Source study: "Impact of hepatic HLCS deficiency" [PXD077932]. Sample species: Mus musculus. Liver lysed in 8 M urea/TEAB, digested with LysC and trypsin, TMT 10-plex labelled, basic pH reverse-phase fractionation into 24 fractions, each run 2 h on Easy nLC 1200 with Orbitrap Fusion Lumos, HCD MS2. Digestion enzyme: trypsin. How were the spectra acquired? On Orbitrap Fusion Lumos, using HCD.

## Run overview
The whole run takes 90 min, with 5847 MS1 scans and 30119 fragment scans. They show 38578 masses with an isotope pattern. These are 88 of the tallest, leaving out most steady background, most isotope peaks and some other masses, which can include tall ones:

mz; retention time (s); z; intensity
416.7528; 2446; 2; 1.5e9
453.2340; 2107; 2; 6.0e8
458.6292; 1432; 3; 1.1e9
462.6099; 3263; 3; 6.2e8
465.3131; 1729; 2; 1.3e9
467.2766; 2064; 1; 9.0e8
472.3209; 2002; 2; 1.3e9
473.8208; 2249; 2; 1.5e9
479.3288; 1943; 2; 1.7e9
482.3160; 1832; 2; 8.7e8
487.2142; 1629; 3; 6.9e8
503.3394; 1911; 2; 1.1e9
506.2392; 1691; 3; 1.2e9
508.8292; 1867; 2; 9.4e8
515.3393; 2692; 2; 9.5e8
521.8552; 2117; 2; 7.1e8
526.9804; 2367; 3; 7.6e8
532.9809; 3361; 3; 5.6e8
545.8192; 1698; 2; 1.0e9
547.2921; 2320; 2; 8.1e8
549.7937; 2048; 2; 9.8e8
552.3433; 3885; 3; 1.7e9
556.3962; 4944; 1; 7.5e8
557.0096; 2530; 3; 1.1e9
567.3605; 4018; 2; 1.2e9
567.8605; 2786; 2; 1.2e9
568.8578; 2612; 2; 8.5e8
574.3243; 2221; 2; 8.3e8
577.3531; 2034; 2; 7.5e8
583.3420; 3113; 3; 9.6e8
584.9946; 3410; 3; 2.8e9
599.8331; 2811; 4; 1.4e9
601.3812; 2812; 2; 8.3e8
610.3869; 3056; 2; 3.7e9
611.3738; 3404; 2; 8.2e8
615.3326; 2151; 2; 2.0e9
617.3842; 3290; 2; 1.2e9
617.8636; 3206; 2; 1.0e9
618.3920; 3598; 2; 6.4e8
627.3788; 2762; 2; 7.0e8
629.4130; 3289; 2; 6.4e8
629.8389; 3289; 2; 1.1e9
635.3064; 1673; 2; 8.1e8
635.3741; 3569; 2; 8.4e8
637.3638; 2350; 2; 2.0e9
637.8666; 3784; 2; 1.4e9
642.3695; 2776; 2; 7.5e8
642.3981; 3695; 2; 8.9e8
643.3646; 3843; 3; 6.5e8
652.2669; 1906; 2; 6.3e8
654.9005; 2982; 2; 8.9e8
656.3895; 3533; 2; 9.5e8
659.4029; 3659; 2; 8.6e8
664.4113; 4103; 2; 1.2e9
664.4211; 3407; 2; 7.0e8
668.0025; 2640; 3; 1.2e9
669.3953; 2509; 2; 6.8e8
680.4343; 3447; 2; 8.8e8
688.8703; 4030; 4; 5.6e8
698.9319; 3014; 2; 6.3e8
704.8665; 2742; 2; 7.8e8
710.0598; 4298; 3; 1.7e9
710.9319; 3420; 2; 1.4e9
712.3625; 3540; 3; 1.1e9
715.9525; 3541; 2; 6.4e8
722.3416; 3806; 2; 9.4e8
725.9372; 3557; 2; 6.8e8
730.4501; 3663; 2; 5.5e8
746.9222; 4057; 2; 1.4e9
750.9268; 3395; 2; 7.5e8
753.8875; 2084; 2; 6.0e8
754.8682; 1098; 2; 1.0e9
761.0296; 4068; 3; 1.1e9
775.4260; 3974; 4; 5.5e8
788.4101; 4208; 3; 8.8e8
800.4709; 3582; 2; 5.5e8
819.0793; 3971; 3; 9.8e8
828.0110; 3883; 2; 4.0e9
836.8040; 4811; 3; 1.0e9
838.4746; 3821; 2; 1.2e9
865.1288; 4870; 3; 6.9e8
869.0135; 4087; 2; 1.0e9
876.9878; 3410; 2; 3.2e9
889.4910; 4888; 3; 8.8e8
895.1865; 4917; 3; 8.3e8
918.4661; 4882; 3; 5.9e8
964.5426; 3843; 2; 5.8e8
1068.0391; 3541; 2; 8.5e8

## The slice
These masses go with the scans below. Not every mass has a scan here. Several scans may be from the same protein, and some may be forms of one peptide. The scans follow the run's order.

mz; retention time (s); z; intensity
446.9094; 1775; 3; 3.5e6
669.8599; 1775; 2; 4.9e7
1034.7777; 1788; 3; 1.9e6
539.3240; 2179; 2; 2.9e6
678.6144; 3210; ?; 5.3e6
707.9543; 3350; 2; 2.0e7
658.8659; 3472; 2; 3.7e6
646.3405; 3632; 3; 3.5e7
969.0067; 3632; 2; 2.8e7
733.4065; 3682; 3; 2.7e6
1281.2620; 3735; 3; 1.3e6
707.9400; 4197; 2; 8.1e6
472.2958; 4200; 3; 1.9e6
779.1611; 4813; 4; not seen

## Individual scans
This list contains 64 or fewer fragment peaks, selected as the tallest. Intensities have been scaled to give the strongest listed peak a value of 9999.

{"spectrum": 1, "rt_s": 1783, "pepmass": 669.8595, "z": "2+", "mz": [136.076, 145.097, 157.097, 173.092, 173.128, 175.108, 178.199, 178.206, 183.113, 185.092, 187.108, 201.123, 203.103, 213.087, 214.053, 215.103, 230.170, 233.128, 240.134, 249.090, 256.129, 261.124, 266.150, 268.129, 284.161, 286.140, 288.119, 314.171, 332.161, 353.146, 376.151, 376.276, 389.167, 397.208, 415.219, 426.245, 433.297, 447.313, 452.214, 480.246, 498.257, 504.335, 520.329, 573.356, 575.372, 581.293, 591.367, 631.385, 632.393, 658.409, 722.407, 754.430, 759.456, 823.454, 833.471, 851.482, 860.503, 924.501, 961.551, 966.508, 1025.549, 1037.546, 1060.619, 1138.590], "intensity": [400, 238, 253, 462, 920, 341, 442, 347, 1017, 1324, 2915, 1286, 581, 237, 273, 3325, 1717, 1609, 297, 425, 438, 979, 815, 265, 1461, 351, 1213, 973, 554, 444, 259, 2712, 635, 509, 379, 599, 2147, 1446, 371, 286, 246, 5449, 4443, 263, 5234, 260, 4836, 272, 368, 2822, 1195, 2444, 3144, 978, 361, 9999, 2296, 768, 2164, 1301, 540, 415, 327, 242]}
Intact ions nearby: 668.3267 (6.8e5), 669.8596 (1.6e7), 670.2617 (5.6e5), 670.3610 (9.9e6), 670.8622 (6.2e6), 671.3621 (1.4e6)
Fragment ions: 376.276 (y1) | 433.297 (y2) | 520.329 (y3) | 591.367 (y4) | 754.430 (y5) | 851.482 (y6) | 426.245 (y6 2+) | 966.508 (y7) | 1037.546 (y8) | 1138.590 (y9) | 201.123 (b2) | 573.356 (y4-H2O) | 833.471 (y6-H2O) | 183.113 (b2-H2O) | 284.161 (b3-H2O) | 173.128 (a2) | 145.097 (internal-TA-CO) | 173.092 (internal-TA) | 175.108 (internal-TT-CO) | 185.092 (internal-DP-CO) | 203.103 (internal-TT) | 213.087 (internal-DP) | 233.128 (internal-PY-CO) | 261.124 (internal-PY) | 288.119 (internal-TAD) | 332.161 (internal-PYA) | 376.151 (internal-DPY) | 389.167 (internal-TTAD) | 136.076 (imm(Y)) | 230.170 (tag ion)
Assignment: VTTADPYASGK[+229.1629] (99%)
Source protein: Large ribosomal subunit protein bL19m (Mrpl19, Q9D338)

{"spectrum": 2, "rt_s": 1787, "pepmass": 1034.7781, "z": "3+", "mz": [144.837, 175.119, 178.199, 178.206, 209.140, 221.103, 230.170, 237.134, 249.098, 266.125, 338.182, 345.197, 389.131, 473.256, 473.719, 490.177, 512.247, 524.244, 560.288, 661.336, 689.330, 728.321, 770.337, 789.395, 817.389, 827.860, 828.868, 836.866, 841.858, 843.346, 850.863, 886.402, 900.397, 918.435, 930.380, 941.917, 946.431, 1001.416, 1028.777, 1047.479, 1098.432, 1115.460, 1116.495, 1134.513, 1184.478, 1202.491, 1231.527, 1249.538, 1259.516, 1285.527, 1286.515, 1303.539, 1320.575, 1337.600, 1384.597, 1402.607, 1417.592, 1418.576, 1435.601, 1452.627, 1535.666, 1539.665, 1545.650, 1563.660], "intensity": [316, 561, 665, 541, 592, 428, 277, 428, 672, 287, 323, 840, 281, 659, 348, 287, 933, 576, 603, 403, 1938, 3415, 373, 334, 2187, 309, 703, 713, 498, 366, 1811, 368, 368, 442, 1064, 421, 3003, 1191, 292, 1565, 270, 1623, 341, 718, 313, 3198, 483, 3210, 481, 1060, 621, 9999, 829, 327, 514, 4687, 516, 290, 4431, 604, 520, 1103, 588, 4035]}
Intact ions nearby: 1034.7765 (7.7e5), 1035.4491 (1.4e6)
Fragment ions: 175.119 (y1) | 338.182 (y2) | 512.247 (y4) | 728.321 (y6) | 843.346 (y7) | 930.380 (y8) | 1001.416 (y9) | 1115.460 (y10) | 1202.491 (y11) | 1303.539 (y12) | 1402.607 (y13) | 1539.665 (y14) | 770.337 (y14 2+) | 345.197 (b1) | 473.256 (b2) | 560.288 (b3) | 689.330 (b4) | 817.389 (b5) | 946.431 (b6) | 1047.479 (b7) | 1134.513 (b8) | 1249.538 (b9) | 1320.575 (b10) | 1435.601 (b11) | 1563.660 (b12) | 850.863 (b13 2+) | 900.397 (b14 2+) | 1231.527 (b21 2+) | 1098.432 (y10-NH3) | 1184.478 (y11-H2O) | 1285.527 (y12-H2O) | 1286.515 (y12-NH3) | 1384.597 (y13-H2O) | 1116.495 (b8-H2O) | 1417.592 (b11-H2O) | 1418.576 (b11-NH3) | 1545.650 (b12-H2O) | 841.858 (b13-H2O 2+) | 941.917 (b15-H2O 2+) | 661.336 (a4) | 789.395 (a5) | 918.435 (a6) | 1535.666 (a12) | 1028.777 (p-H2O 3+) | 209.140 (internal-HV-CO) | 237.134 (internal-HV) | 266.125 (internal-QH) | 389.131 (internal-SDAD) | 230.170 (tag ion)
Assignment: [+229.1629]-DQSEQETSDADQHVTSNASDSESSYR (99%)
Source protein: Isoform 2 of Disks large homolog 1 (Dlg1, Q811D0-2) (or a close relative)

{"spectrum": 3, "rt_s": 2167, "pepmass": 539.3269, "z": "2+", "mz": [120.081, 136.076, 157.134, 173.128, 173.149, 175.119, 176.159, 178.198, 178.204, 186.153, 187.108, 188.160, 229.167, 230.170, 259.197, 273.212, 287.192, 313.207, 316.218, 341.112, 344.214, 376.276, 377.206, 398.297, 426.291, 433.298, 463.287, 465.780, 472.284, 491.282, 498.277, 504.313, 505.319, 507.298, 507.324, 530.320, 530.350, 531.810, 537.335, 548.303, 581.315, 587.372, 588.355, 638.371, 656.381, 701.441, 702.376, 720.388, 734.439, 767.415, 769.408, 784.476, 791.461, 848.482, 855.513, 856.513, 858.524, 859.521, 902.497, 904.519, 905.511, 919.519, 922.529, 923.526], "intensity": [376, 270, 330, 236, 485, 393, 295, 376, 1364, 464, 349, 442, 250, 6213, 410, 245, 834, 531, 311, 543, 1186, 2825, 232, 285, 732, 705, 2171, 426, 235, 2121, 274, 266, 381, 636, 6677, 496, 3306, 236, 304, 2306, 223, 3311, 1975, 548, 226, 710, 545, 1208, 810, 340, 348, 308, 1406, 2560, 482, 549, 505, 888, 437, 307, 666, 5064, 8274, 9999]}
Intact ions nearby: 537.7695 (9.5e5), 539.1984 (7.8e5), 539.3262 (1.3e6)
Fragment ions: 376.276 (y1) | 433.298 (y2) | 530.350 (y3) | 587.372 (y4) | 734.439 (y5) | 791.461 (y6) | 287.192 (b1) | 344.214 (b2) | 491.282 (b3) | 548.303 (b4) | 702.376 (b6) | 259.197 (a1) | 316.218 (a2) | 463.287 (a3) | 530.320 (p-H2O 2+) | 120.081 (imm(F)) | 230.170 (tag ion)
Assignment: [+229.1629]-GGFGPGK[+229.1629] (99%)
Source protein: RNA-binding protein FUS (Fus, P56959)

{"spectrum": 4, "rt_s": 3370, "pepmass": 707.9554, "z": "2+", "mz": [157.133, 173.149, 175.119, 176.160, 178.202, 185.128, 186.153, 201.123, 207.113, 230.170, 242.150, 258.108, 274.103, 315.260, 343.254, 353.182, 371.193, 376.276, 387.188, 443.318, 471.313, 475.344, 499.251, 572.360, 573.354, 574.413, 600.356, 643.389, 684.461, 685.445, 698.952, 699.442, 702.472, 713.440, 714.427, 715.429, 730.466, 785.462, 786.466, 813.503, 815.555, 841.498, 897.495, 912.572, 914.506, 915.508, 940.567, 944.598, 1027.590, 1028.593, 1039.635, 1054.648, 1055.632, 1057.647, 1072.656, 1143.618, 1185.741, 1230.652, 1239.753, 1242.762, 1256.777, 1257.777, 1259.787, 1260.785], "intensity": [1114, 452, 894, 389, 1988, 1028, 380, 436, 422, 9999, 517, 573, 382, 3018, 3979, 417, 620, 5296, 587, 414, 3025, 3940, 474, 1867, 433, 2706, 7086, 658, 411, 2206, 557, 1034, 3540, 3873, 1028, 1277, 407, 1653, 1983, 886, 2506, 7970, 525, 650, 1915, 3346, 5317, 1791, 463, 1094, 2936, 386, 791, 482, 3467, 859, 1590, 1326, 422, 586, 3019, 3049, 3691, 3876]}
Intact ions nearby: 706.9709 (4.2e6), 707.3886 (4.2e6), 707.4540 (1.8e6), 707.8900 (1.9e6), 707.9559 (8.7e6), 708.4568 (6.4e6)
Fragment ions: 376.276 (y1) | 475.344 (y2) | 574.413 (y3) | 702.472 (y4) | 815.555 (y5) | 944.598 (y6) | 1072.656 (y7) | 343.254 (b1) | 471.313 (b2) | 600.356 (b3) | 713.440 (b4) | 841.498 (b5) | 940.567 (b6) | 1039.635 (b7) | 684.461 (y4-H2O) | 685.445 (y4-NH3) | 1054.648 (y7-H2O) | 1055.632 (y7-NH3) | 315.260 (a1) | 443.318 (a2) | 572.360 (a3) | 813.503 (a5) | 912.572 (a6) | 698.952 (p-H2O 2+) | 699.442 (p-NH3 2+) | 242.150 (internal-IQ) | 258.108 (internal-QE) | 353.182 (internal-QEI-H2O) | 371.193 (internal-QEI) | 499.251 (internal-QEIQ) | 230.170 (tag ion)
Assignment: [+229.1629]-IQEIQVVK[+229.1629] (99%)
Source protein: Large ribosomal subunit protein bL19m (Mrpl19, Q9D338)

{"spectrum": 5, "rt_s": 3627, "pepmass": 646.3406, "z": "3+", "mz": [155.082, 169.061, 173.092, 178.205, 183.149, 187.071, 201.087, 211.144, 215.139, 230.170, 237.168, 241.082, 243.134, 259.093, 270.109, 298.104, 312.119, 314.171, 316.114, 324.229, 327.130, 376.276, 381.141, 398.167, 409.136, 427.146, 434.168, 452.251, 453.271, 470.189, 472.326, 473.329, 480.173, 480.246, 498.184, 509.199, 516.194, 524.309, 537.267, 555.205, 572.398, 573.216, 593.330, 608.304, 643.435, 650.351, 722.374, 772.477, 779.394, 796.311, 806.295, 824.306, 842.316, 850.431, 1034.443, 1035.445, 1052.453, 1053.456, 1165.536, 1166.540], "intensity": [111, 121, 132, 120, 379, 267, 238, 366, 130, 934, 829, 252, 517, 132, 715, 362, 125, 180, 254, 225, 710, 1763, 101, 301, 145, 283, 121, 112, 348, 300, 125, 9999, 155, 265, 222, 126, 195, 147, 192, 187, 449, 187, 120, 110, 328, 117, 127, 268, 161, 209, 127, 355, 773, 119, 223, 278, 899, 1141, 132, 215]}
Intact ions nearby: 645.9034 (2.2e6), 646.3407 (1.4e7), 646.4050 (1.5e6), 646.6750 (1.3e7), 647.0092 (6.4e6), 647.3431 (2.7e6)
Fragment ions: 376.276 (y1) | 473.329 (y2) | 237.168 (y2 2+) | 572.398 (y3) | 643.435 (y4) | 772.477 (y5) | 187.071 (b2) | 316.114 (b3) | 516.194 (b5) | 573.216 (b6) | 842.316 (b9) | 1052.453 (b11) | 1165.536 (b12) | 169.061 (b2-H2O) | 298.104 (b3-H2O) | 427.146 (b4-H2O) | 498.184 (b5-H2O) | 555.205 (b6-H2O) | 824.306 (b9-H2O) | 1034.443 (b11-H2O) | 155.082 (internal-GP) | 173.092 (internal-EA-CO) | 183.149 (internal-PL-CO) | 201.087 (internal-EA) | 211.144 (internal-PL) | 215.139 (internal-LE-CO) | 241.082 (internal-EE-H2O) | 243.134 (internal-LE) | 259.093 (internal-EE) | 270.109 (internal-PGD) | 314.171 (internal-LEA) | 324.229 (internal-PLL) | 327.130 (internal-GPGD) | 453.271 (internal-PLLE) | 480.246 (internal-PGDPL) | 524.309 (internal-PLLEA) | 593.330 (internal-PGDPLL) | 230.170 (tag ion) | 1035.445 (b11-H2O 13C) | 1053.456 (b11 13C)
Assignment: EGEEAGPGDPLLEAVPK[+229.1629] (99%)
Source protein: Hsp90 co-chaperone Cdc37 (Cdc37, Q61081)

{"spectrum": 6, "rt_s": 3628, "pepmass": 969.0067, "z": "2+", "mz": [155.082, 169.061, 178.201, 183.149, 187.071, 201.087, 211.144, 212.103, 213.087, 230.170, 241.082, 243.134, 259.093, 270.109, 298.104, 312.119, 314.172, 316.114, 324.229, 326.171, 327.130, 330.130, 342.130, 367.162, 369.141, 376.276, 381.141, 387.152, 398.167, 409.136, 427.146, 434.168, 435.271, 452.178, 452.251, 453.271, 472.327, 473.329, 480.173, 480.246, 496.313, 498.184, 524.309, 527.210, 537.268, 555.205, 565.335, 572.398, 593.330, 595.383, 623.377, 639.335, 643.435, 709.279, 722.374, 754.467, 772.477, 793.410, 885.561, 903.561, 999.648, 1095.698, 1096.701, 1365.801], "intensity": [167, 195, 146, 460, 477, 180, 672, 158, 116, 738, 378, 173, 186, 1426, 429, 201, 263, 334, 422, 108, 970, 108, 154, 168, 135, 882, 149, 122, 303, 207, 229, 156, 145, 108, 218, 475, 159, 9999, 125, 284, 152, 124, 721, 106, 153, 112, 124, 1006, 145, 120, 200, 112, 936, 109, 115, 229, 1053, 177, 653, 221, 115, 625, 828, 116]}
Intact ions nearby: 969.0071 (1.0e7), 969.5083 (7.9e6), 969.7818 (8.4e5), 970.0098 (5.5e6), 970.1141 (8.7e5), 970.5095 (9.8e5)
Same neutral mass as scan 5, in a different charge state and at about the same time. Recurring here: that scan's b2, b3, y1, y2, y3, y4 and y5.
Fragment ions: 376.276 (y1) | 473.329 (y2) | 572.398 (y3) | 643.435 (y4) | 772.477 (y5) | 885.561 (y6) | 1095.698 (y8) | 187.071 (b2) | 316.114 (b3) | 754.467 (y5-H2O) | 169.061 (b2-H2O) | 298.104 (b3-H2O) | 427.146 (b4-H2O) | 498.184 (b5-H2O) | 555.205 (b6-H2O) | 709.279 (b8-H2O) | 155.082 (internal-GP) | 183.149 (internal-PL-CO) | 201.087 (internal-EA) | 211.144 (internal-PL) | 212.103 (internal-GPG) | 213.087 (internal-DP) | 241.082 (internal-EE-H2O) | 243.134 (internal-LE) | 259.093 (internal-EE) | 270.109 (internal-PGD) | 312.119 (internal-EEA-H2O) | 314.172 (internal-LEA) | 324.229 (internal-PLL) | 326.171 (internal-DPL) | 327.130 (internal-GPGD) | 330.130 (internal-EEA) | 367.162 (internal-PGDP) | 387.152 (internal-GEEA) | 453.271 (internal-PLLE) | 480.246 (internal-PGDPL) | 524.309 (internal-PLLEA) | 593.330 (internal-PGDPLL) | 623.377 (internal-PLLEAV) | 230.170 (tag ion) | 1096.701 (y8 13C)
Assignment: EGEEAGPGDPLLEAVPK[+229.1629] (98%)
Source protein: Hsp90 co-chaperone Cdc37 (Cdc37, Q61081)

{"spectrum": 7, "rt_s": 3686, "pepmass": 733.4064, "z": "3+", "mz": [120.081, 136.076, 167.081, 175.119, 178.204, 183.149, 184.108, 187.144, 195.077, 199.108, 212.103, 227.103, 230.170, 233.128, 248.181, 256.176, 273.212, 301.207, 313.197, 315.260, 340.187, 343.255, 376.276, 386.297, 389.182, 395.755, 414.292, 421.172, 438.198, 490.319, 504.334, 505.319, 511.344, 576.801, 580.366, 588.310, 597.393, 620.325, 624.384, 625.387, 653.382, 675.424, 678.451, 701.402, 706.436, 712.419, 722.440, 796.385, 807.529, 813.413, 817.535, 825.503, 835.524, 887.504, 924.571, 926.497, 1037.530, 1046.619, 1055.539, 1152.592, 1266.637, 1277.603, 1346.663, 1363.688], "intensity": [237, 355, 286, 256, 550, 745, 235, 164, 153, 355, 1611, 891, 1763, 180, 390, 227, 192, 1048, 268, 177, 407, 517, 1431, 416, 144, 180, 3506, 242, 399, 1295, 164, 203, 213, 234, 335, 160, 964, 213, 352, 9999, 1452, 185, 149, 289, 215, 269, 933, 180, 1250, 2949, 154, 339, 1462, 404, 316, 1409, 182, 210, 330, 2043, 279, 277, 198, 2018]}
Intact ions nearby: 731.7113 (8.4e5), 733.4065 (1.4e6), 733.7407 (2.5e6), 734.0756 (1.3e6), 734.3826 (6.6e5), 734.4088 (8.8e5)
Fragment ions: 376.276 (y1) | 490.319 (y2) | 653.382 (y3) | 813.413 (y4) | 926.497 (y5) | 1055.539 (y6) | 1152.592 (y7) | 576.801 (y7 2+) | 1266.637 (y8) | 1363.688 (y9) | 301.207 (b1) | 414.292 (b2) | 511.344 (b3) | 625.387 (b4) | 722.440 (b5) | 835.524 (b6) | 1046.619 (b8) | 796.385 (y4-NH3) | 1037.530 (y6-H2O) | 1346.663 (y9-NH3) | 273.212 (a1) | 386.297 (a2) | 597.393 (a4) | 807.529 (a6) | 184.108 (internal-PN-CO) | 199.108 (internal-PE-CO) | 212.103 (internal-PN) | 227.103 (internal-PE) | 340.187 (internal-PEI) | 438.198 (internal-PNPE) | 136.076 (imm(Y)) | 230.170 (tag ion)
Assignment: [+229.1629]-ALPNPIPNPEIC[+57.0215]YNK[+229.1629] (99%)
Source protein: Aldehyde dehydrogenase X, mitochondrial (Aldh1b1, Q9CZS1)

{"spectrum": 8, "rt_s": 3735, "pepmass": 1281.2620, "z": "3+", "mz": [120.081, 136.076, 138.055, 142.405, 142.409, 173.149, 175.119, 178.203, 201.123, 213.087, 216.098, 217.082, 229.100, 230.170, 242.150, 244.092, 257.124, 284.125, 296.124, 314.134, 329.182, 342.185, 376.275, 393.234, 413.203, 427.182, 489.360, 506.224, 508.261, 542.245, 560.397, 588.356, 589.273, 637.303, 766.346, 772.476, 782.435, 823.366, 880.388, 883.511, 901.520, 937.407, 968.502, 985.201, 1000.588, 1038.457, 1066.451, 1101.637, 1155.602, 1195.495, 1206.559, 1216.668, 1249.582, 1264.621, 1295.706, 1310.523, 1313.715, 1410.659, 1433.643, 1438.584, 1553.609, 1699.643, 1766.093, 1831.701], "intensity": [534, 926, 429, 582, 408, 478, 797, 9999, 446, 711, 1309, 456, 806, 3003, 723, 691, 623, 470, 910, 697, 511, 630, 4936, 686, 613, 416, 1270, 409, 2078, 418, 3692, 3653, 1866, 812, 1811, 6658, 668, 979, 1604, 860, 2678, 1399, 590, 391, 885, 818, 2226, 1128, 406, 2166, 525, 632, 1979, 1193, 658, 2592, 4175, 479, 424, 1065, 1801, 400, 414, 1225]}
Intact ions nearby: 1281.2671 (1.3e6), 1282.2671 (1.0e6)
Fragment ions: 376.275 (y1) | 489.360 (y2) | 560.397 (y3) | 772.476 (y5) | 901.520 (y6) | 1000.588 (y7) | 1101.637 (y8) | 1216.668 (y9) | 1313.715 (y10) | 393.234 (b1) | 508.261 (b2) | 637.303 (b3) | 766.346 (b4) | 823.366 (b5) | 880.388 (b6) | 937.407 (b7) | 1066.451 (b8) | 1195.495 (b9) | 1310.523 (b10) | 1438.584 (b11) | 1553.609 (b12) | 1831.701 (b14) | 883.511 (y6-H2O) | 1295.706 (y10-H2O) | 1699.643 (b13-NH3) | 1038.457 (a8) | 201.123 (internal-LS) | 213.087 (internal-PD) | 216.098 (internal-SQ) | 217.082 (internal-DT) | 242.150 (internal-QL) | 244.092 (internal-DQ) | 257.124 (internal-QQ) | 284.125 (internal-PDA) | 296.124 (internal-PDT-H2O) | 314.134 (internal-PDT) | 329.182 (internal-LSQ) | 413.203 (internal-PDTV) | 542.245 (internal-PDTVE) | 136.076 (imm(Y)) | 230.170 (tag ion)
Assignment: [+229.1629]-YDEEGGGEEDQDYDLSQLQQPDTVEPDAIK[+229.1629] (99%)
Source protein: Cadherin-2 (Cdh2, P15116)

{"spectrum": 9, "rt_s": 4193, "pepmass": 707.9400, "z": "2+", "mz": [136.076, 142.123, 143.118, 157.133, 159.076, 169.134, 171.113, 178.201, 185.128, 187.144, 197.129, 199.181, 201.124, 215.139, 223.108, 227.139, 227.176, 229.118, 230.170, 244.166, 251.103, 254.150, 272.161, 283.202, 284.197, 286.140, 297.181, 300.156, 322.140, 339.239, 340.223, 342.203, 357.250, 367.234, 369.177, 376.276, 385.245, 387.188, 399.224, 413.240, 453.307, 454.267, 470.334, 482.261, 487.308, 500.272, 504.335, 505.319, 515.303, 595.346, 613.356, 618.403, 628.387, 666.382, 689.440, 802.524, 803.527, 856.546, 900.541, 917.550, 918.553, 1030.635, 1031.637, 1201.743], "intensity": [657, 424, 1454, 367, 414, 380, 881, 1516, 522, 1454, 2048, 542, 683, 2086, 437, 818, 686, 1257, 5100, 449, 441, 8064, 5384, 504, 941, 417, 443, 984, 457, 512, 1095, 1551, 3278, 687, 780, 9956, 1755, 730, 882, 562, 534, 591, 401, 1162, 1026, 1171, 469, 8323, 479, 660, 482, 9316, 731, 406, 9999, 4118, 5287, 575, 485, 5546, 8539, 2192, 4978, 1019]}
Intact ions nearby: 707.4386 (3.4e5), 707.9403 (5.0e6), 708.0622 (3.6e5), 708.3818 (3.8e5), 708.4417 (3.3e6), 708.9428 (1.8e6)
Fragment ions: 376.276 (y1) | 505.319 (y2) | 618.403 (y3) | 689.440 (y4) | 802.524 (y5) | 917.550 (y6) | 1030.635 (y7) | 215.139 (b2) | 272.161 (b3) | 385.245 (b4) | 613.356 (b6) | 487.308 (y2-H2O) | 197.129 (b2-H2O) | 254.150 (b3-H2O) | 367.234 (b4-H2O) | 595.346 (b6-H2O) | 187.144 (a2) | 244.166 (a3) | 357.250 (a4) | 143.118 (internal-GL-CO) | 157.133 (internal-LA-CO) | 159.076 (internal-TG) | 171.113 (internal-GL) | 185.128 (internal-LA) | 199.181 (internal-LL-CO) | 201.124 (internal-LD-CO) | 227.176 (internal-LL) | 229.118 (internal-LD) | 284.197 (internal-GLL) | 300.156 (internal-DLA) | 342.203 (internal-LLD) | 399.224 (internal-GLLD) | 413.240 (internal-LDLA) | 230.170 (tag ion)
Assignment: LTGLLDLALEK[+229.1629] (99%)
Source protein: Pancreatic alpha-amylase 2a5 (Amy2a5, P00688)

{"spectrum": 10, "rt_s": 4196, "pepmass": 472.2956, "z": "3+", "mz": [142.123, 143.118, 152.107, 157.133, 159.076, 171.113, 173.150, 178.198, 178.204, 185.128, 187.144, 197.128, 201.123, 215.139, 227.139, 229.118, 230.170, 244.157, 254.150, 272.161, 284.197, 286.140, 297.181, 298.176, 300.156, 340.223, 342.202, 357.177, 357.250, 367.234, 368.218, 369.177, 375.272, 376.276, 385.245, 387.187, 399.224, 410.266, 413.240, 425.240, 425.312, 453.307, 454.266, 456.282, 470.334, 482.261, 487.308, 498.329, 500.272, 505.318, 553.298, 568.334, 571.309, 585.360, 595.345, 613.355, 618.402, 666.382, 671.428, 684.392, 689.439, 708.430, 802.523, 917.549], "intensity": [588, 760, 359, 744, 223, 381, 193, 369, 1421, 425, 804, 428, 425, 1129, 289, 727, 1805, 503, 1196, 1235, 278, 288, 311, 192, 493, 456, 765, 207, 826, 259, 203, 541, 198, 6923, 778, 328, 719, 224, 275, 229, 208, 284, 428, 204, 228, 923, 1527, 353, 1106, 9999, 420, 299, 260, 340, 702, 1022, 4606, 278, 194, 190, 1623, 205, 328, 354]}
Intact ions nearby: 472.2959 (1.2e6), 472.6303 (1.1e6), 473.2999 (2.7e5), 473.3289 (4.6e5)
Same neutral mass as scan 9, at another charge and at about the same time. Shared peaks include scan 9's b4, b6, y1, y2, y3, y4, y5 and y6.
Fragment ions: 376.276 (y1) | 505.318 (y2) | 618.402 (y3) | 689.439 (y4) | 802.523 (y5) | 917.549 (y6) | 215.139 (b2) | 272.161 (b3) | 385.245 (b4) | 498.329 (b5) | 613.355 (b6) | 487.308 (y2-H2O) | 244.157 (y2-H2O 2+) | 671.428 (y4-H2O) | 197.128 (b2-H2O) | 254.150 (b3-H2O) | 367.234 (b4-H2O) | 595.345 (b6-H2O) | 708.430 (b7-H2O) | 187.144 (a2) | 357.250 (a4) | 470.334 (a5) | 585.360 (a6) | 143.118 (internal-GL-CO) | 157.133 (internal-LA-CO) | 159.076 (internal-TG) | 171.113 (internal-GL) | 185.128 (internal-LA) | 201.123 (internal-LD-CO) | 229.118 (internal-LD) | 284.197 (internal-GLL) | 300.156 (internal-DLA) | 342.202 (internal-LLD) | 399.224 (internal-GLLD) | 413.240 (internal-LDLA) | 230.170 (tag ion)
Assignment: LTGLLDLALEK[+229.1629] (99%)
Source protein: Pancreatic alpha-amylase 2a5 (Amy2a5, P00688)

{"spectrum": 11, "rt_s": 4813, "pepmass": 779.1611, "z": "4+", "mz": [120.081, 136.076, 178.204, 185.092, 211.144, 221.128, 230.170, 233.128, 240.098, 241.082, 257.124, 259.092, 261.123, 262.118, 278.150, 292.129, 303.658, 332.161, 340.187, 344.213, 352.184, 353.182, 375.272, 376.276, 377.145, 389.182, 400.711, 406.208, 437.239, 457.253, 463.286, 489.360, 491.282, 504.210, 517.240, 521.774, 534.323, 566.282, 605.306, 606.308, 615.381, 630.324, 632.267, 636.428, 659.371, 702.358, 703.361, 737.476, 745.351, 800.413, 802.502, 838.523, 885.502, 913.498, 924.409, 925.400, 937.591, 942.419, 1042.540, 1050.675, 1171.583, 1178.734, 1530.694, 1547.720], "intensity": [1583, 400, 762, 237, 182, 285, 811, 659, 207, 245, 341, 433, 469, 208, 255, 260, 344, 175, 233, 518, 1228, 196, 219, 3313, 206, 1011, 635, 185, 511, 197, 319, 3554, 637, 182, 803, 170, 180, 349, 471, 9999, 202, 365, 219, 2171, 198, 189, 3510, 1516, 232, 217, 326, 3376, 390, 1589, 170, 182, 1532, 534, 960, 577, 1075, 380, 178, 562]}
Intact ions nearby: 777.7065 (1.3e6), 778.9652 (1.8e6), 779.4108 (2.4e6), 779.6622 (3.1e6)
Fragment ions: 376.276 (y1) | 489.360 (y2) | 636.428 (y3) | 737.476 (y4) | 838.523 (y5) | 937.591 (y6) | 1050.675 (y7) | 1178.734 (y8) | 344.213 (b1) | 491.282 (b2) | 606.308 (b3) | 703.361 (b4) | 800.413 (b5) | 913.498 (b6) | 1042.540 (b7) | 1171.583 (b8) | 1547.720 (b11) | 1530.694 (b11-NH3) | 463.286 (a2) | 885.502 (a6) | 211.144 (internal-PI) | 233.128 (internal-PY-CO) | 241.082 (internal-EE-H2O) | 257.124 (internal-QQ) | 259.092 (internal-EE) | 261.123 (internal-PY) | 262.118 (internal-FN) | 292.129 (internal-YQ) | 340.187 (internal-PIE) | 377.145 (internal-FND) | 389.182 (internal-PYQ) | 437.239 (internal-PPIE) | 504.210 (internal-DPYQ) | 517.240 (internal-PYQQ) | 566.282 (internal-PPIEE) | 630.324 (internal-PYQQL) | 120.081 (imm(F)) | 136.076 (imm(Y)) | 230.170 (tag ion)
Assignment: [+229.1629]-NFDPPIEEFNDPYQQLVTTFIK[+229.1629] (99%)
Source protein: Prenylcysteine oxidase 1 (Pcyox1, Q9CQF9)

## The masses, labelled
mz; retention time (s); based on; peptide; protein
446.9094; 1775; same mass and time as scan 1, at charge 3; VTTADPYASGK[+229.1629]; Mrpl19
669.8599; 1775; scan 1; VTTADPYASGK[+229.1629]; Mrpl19
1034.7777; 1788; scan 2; [+229.1629]-DQSEQETSDADQHVTSNASDSESSYR; Dlg1 (or a close relative)
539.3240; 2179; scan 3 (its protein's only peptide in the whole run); [+229.1629]-GGFGPGK[+229.1629]; Fus (rests on one peptide)
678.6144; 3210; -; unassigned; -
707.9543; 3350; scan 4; [+229.1629]-IQEIQVVK[+229.1629]; Mrpl19
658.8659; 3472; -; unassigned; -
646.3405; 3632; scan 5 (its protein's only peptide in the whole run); EGEEAGPGDPLLEAVPK[+229.1629]; Cdc37 (rests on one peptide)
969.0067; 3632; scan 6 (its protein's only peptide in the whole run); EGEEAGPGDPLLEAVPK[+229.1629]; Cdc37 (rests on one peptide)
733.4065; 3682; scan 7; [+229.1629]-ALPNPIPNPEIC[+57.0215]YNK[+229.1629]; Aldh1b1
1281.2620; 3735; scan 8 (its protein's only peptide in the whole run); [+229.1629]-YDEEGGGEEDQDYDLSQLQQPDTVEPDAIK[+229.1629]; Cdh2 (rests on one peptide)
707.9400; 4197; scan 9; LTGLLDLALEK[+229.1629]; Amy2a5
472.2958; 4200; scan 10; LTGLLDLALEK[+229.1629]; Amy2a5
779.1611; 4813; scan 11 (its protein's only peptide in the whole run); [+229.1629]-NFDPPIEEFNDPYQQLVTTFIK[+229.1629]; Pcyox1 (rests on one peptide)

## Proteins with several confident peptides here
- Scans 1 and 4: 2 peptides of Large ribosomal subunit protein bL19m (Mrpl19, Q9D338). These scans cover residues 119-129 and 171-178 of its 292 residues.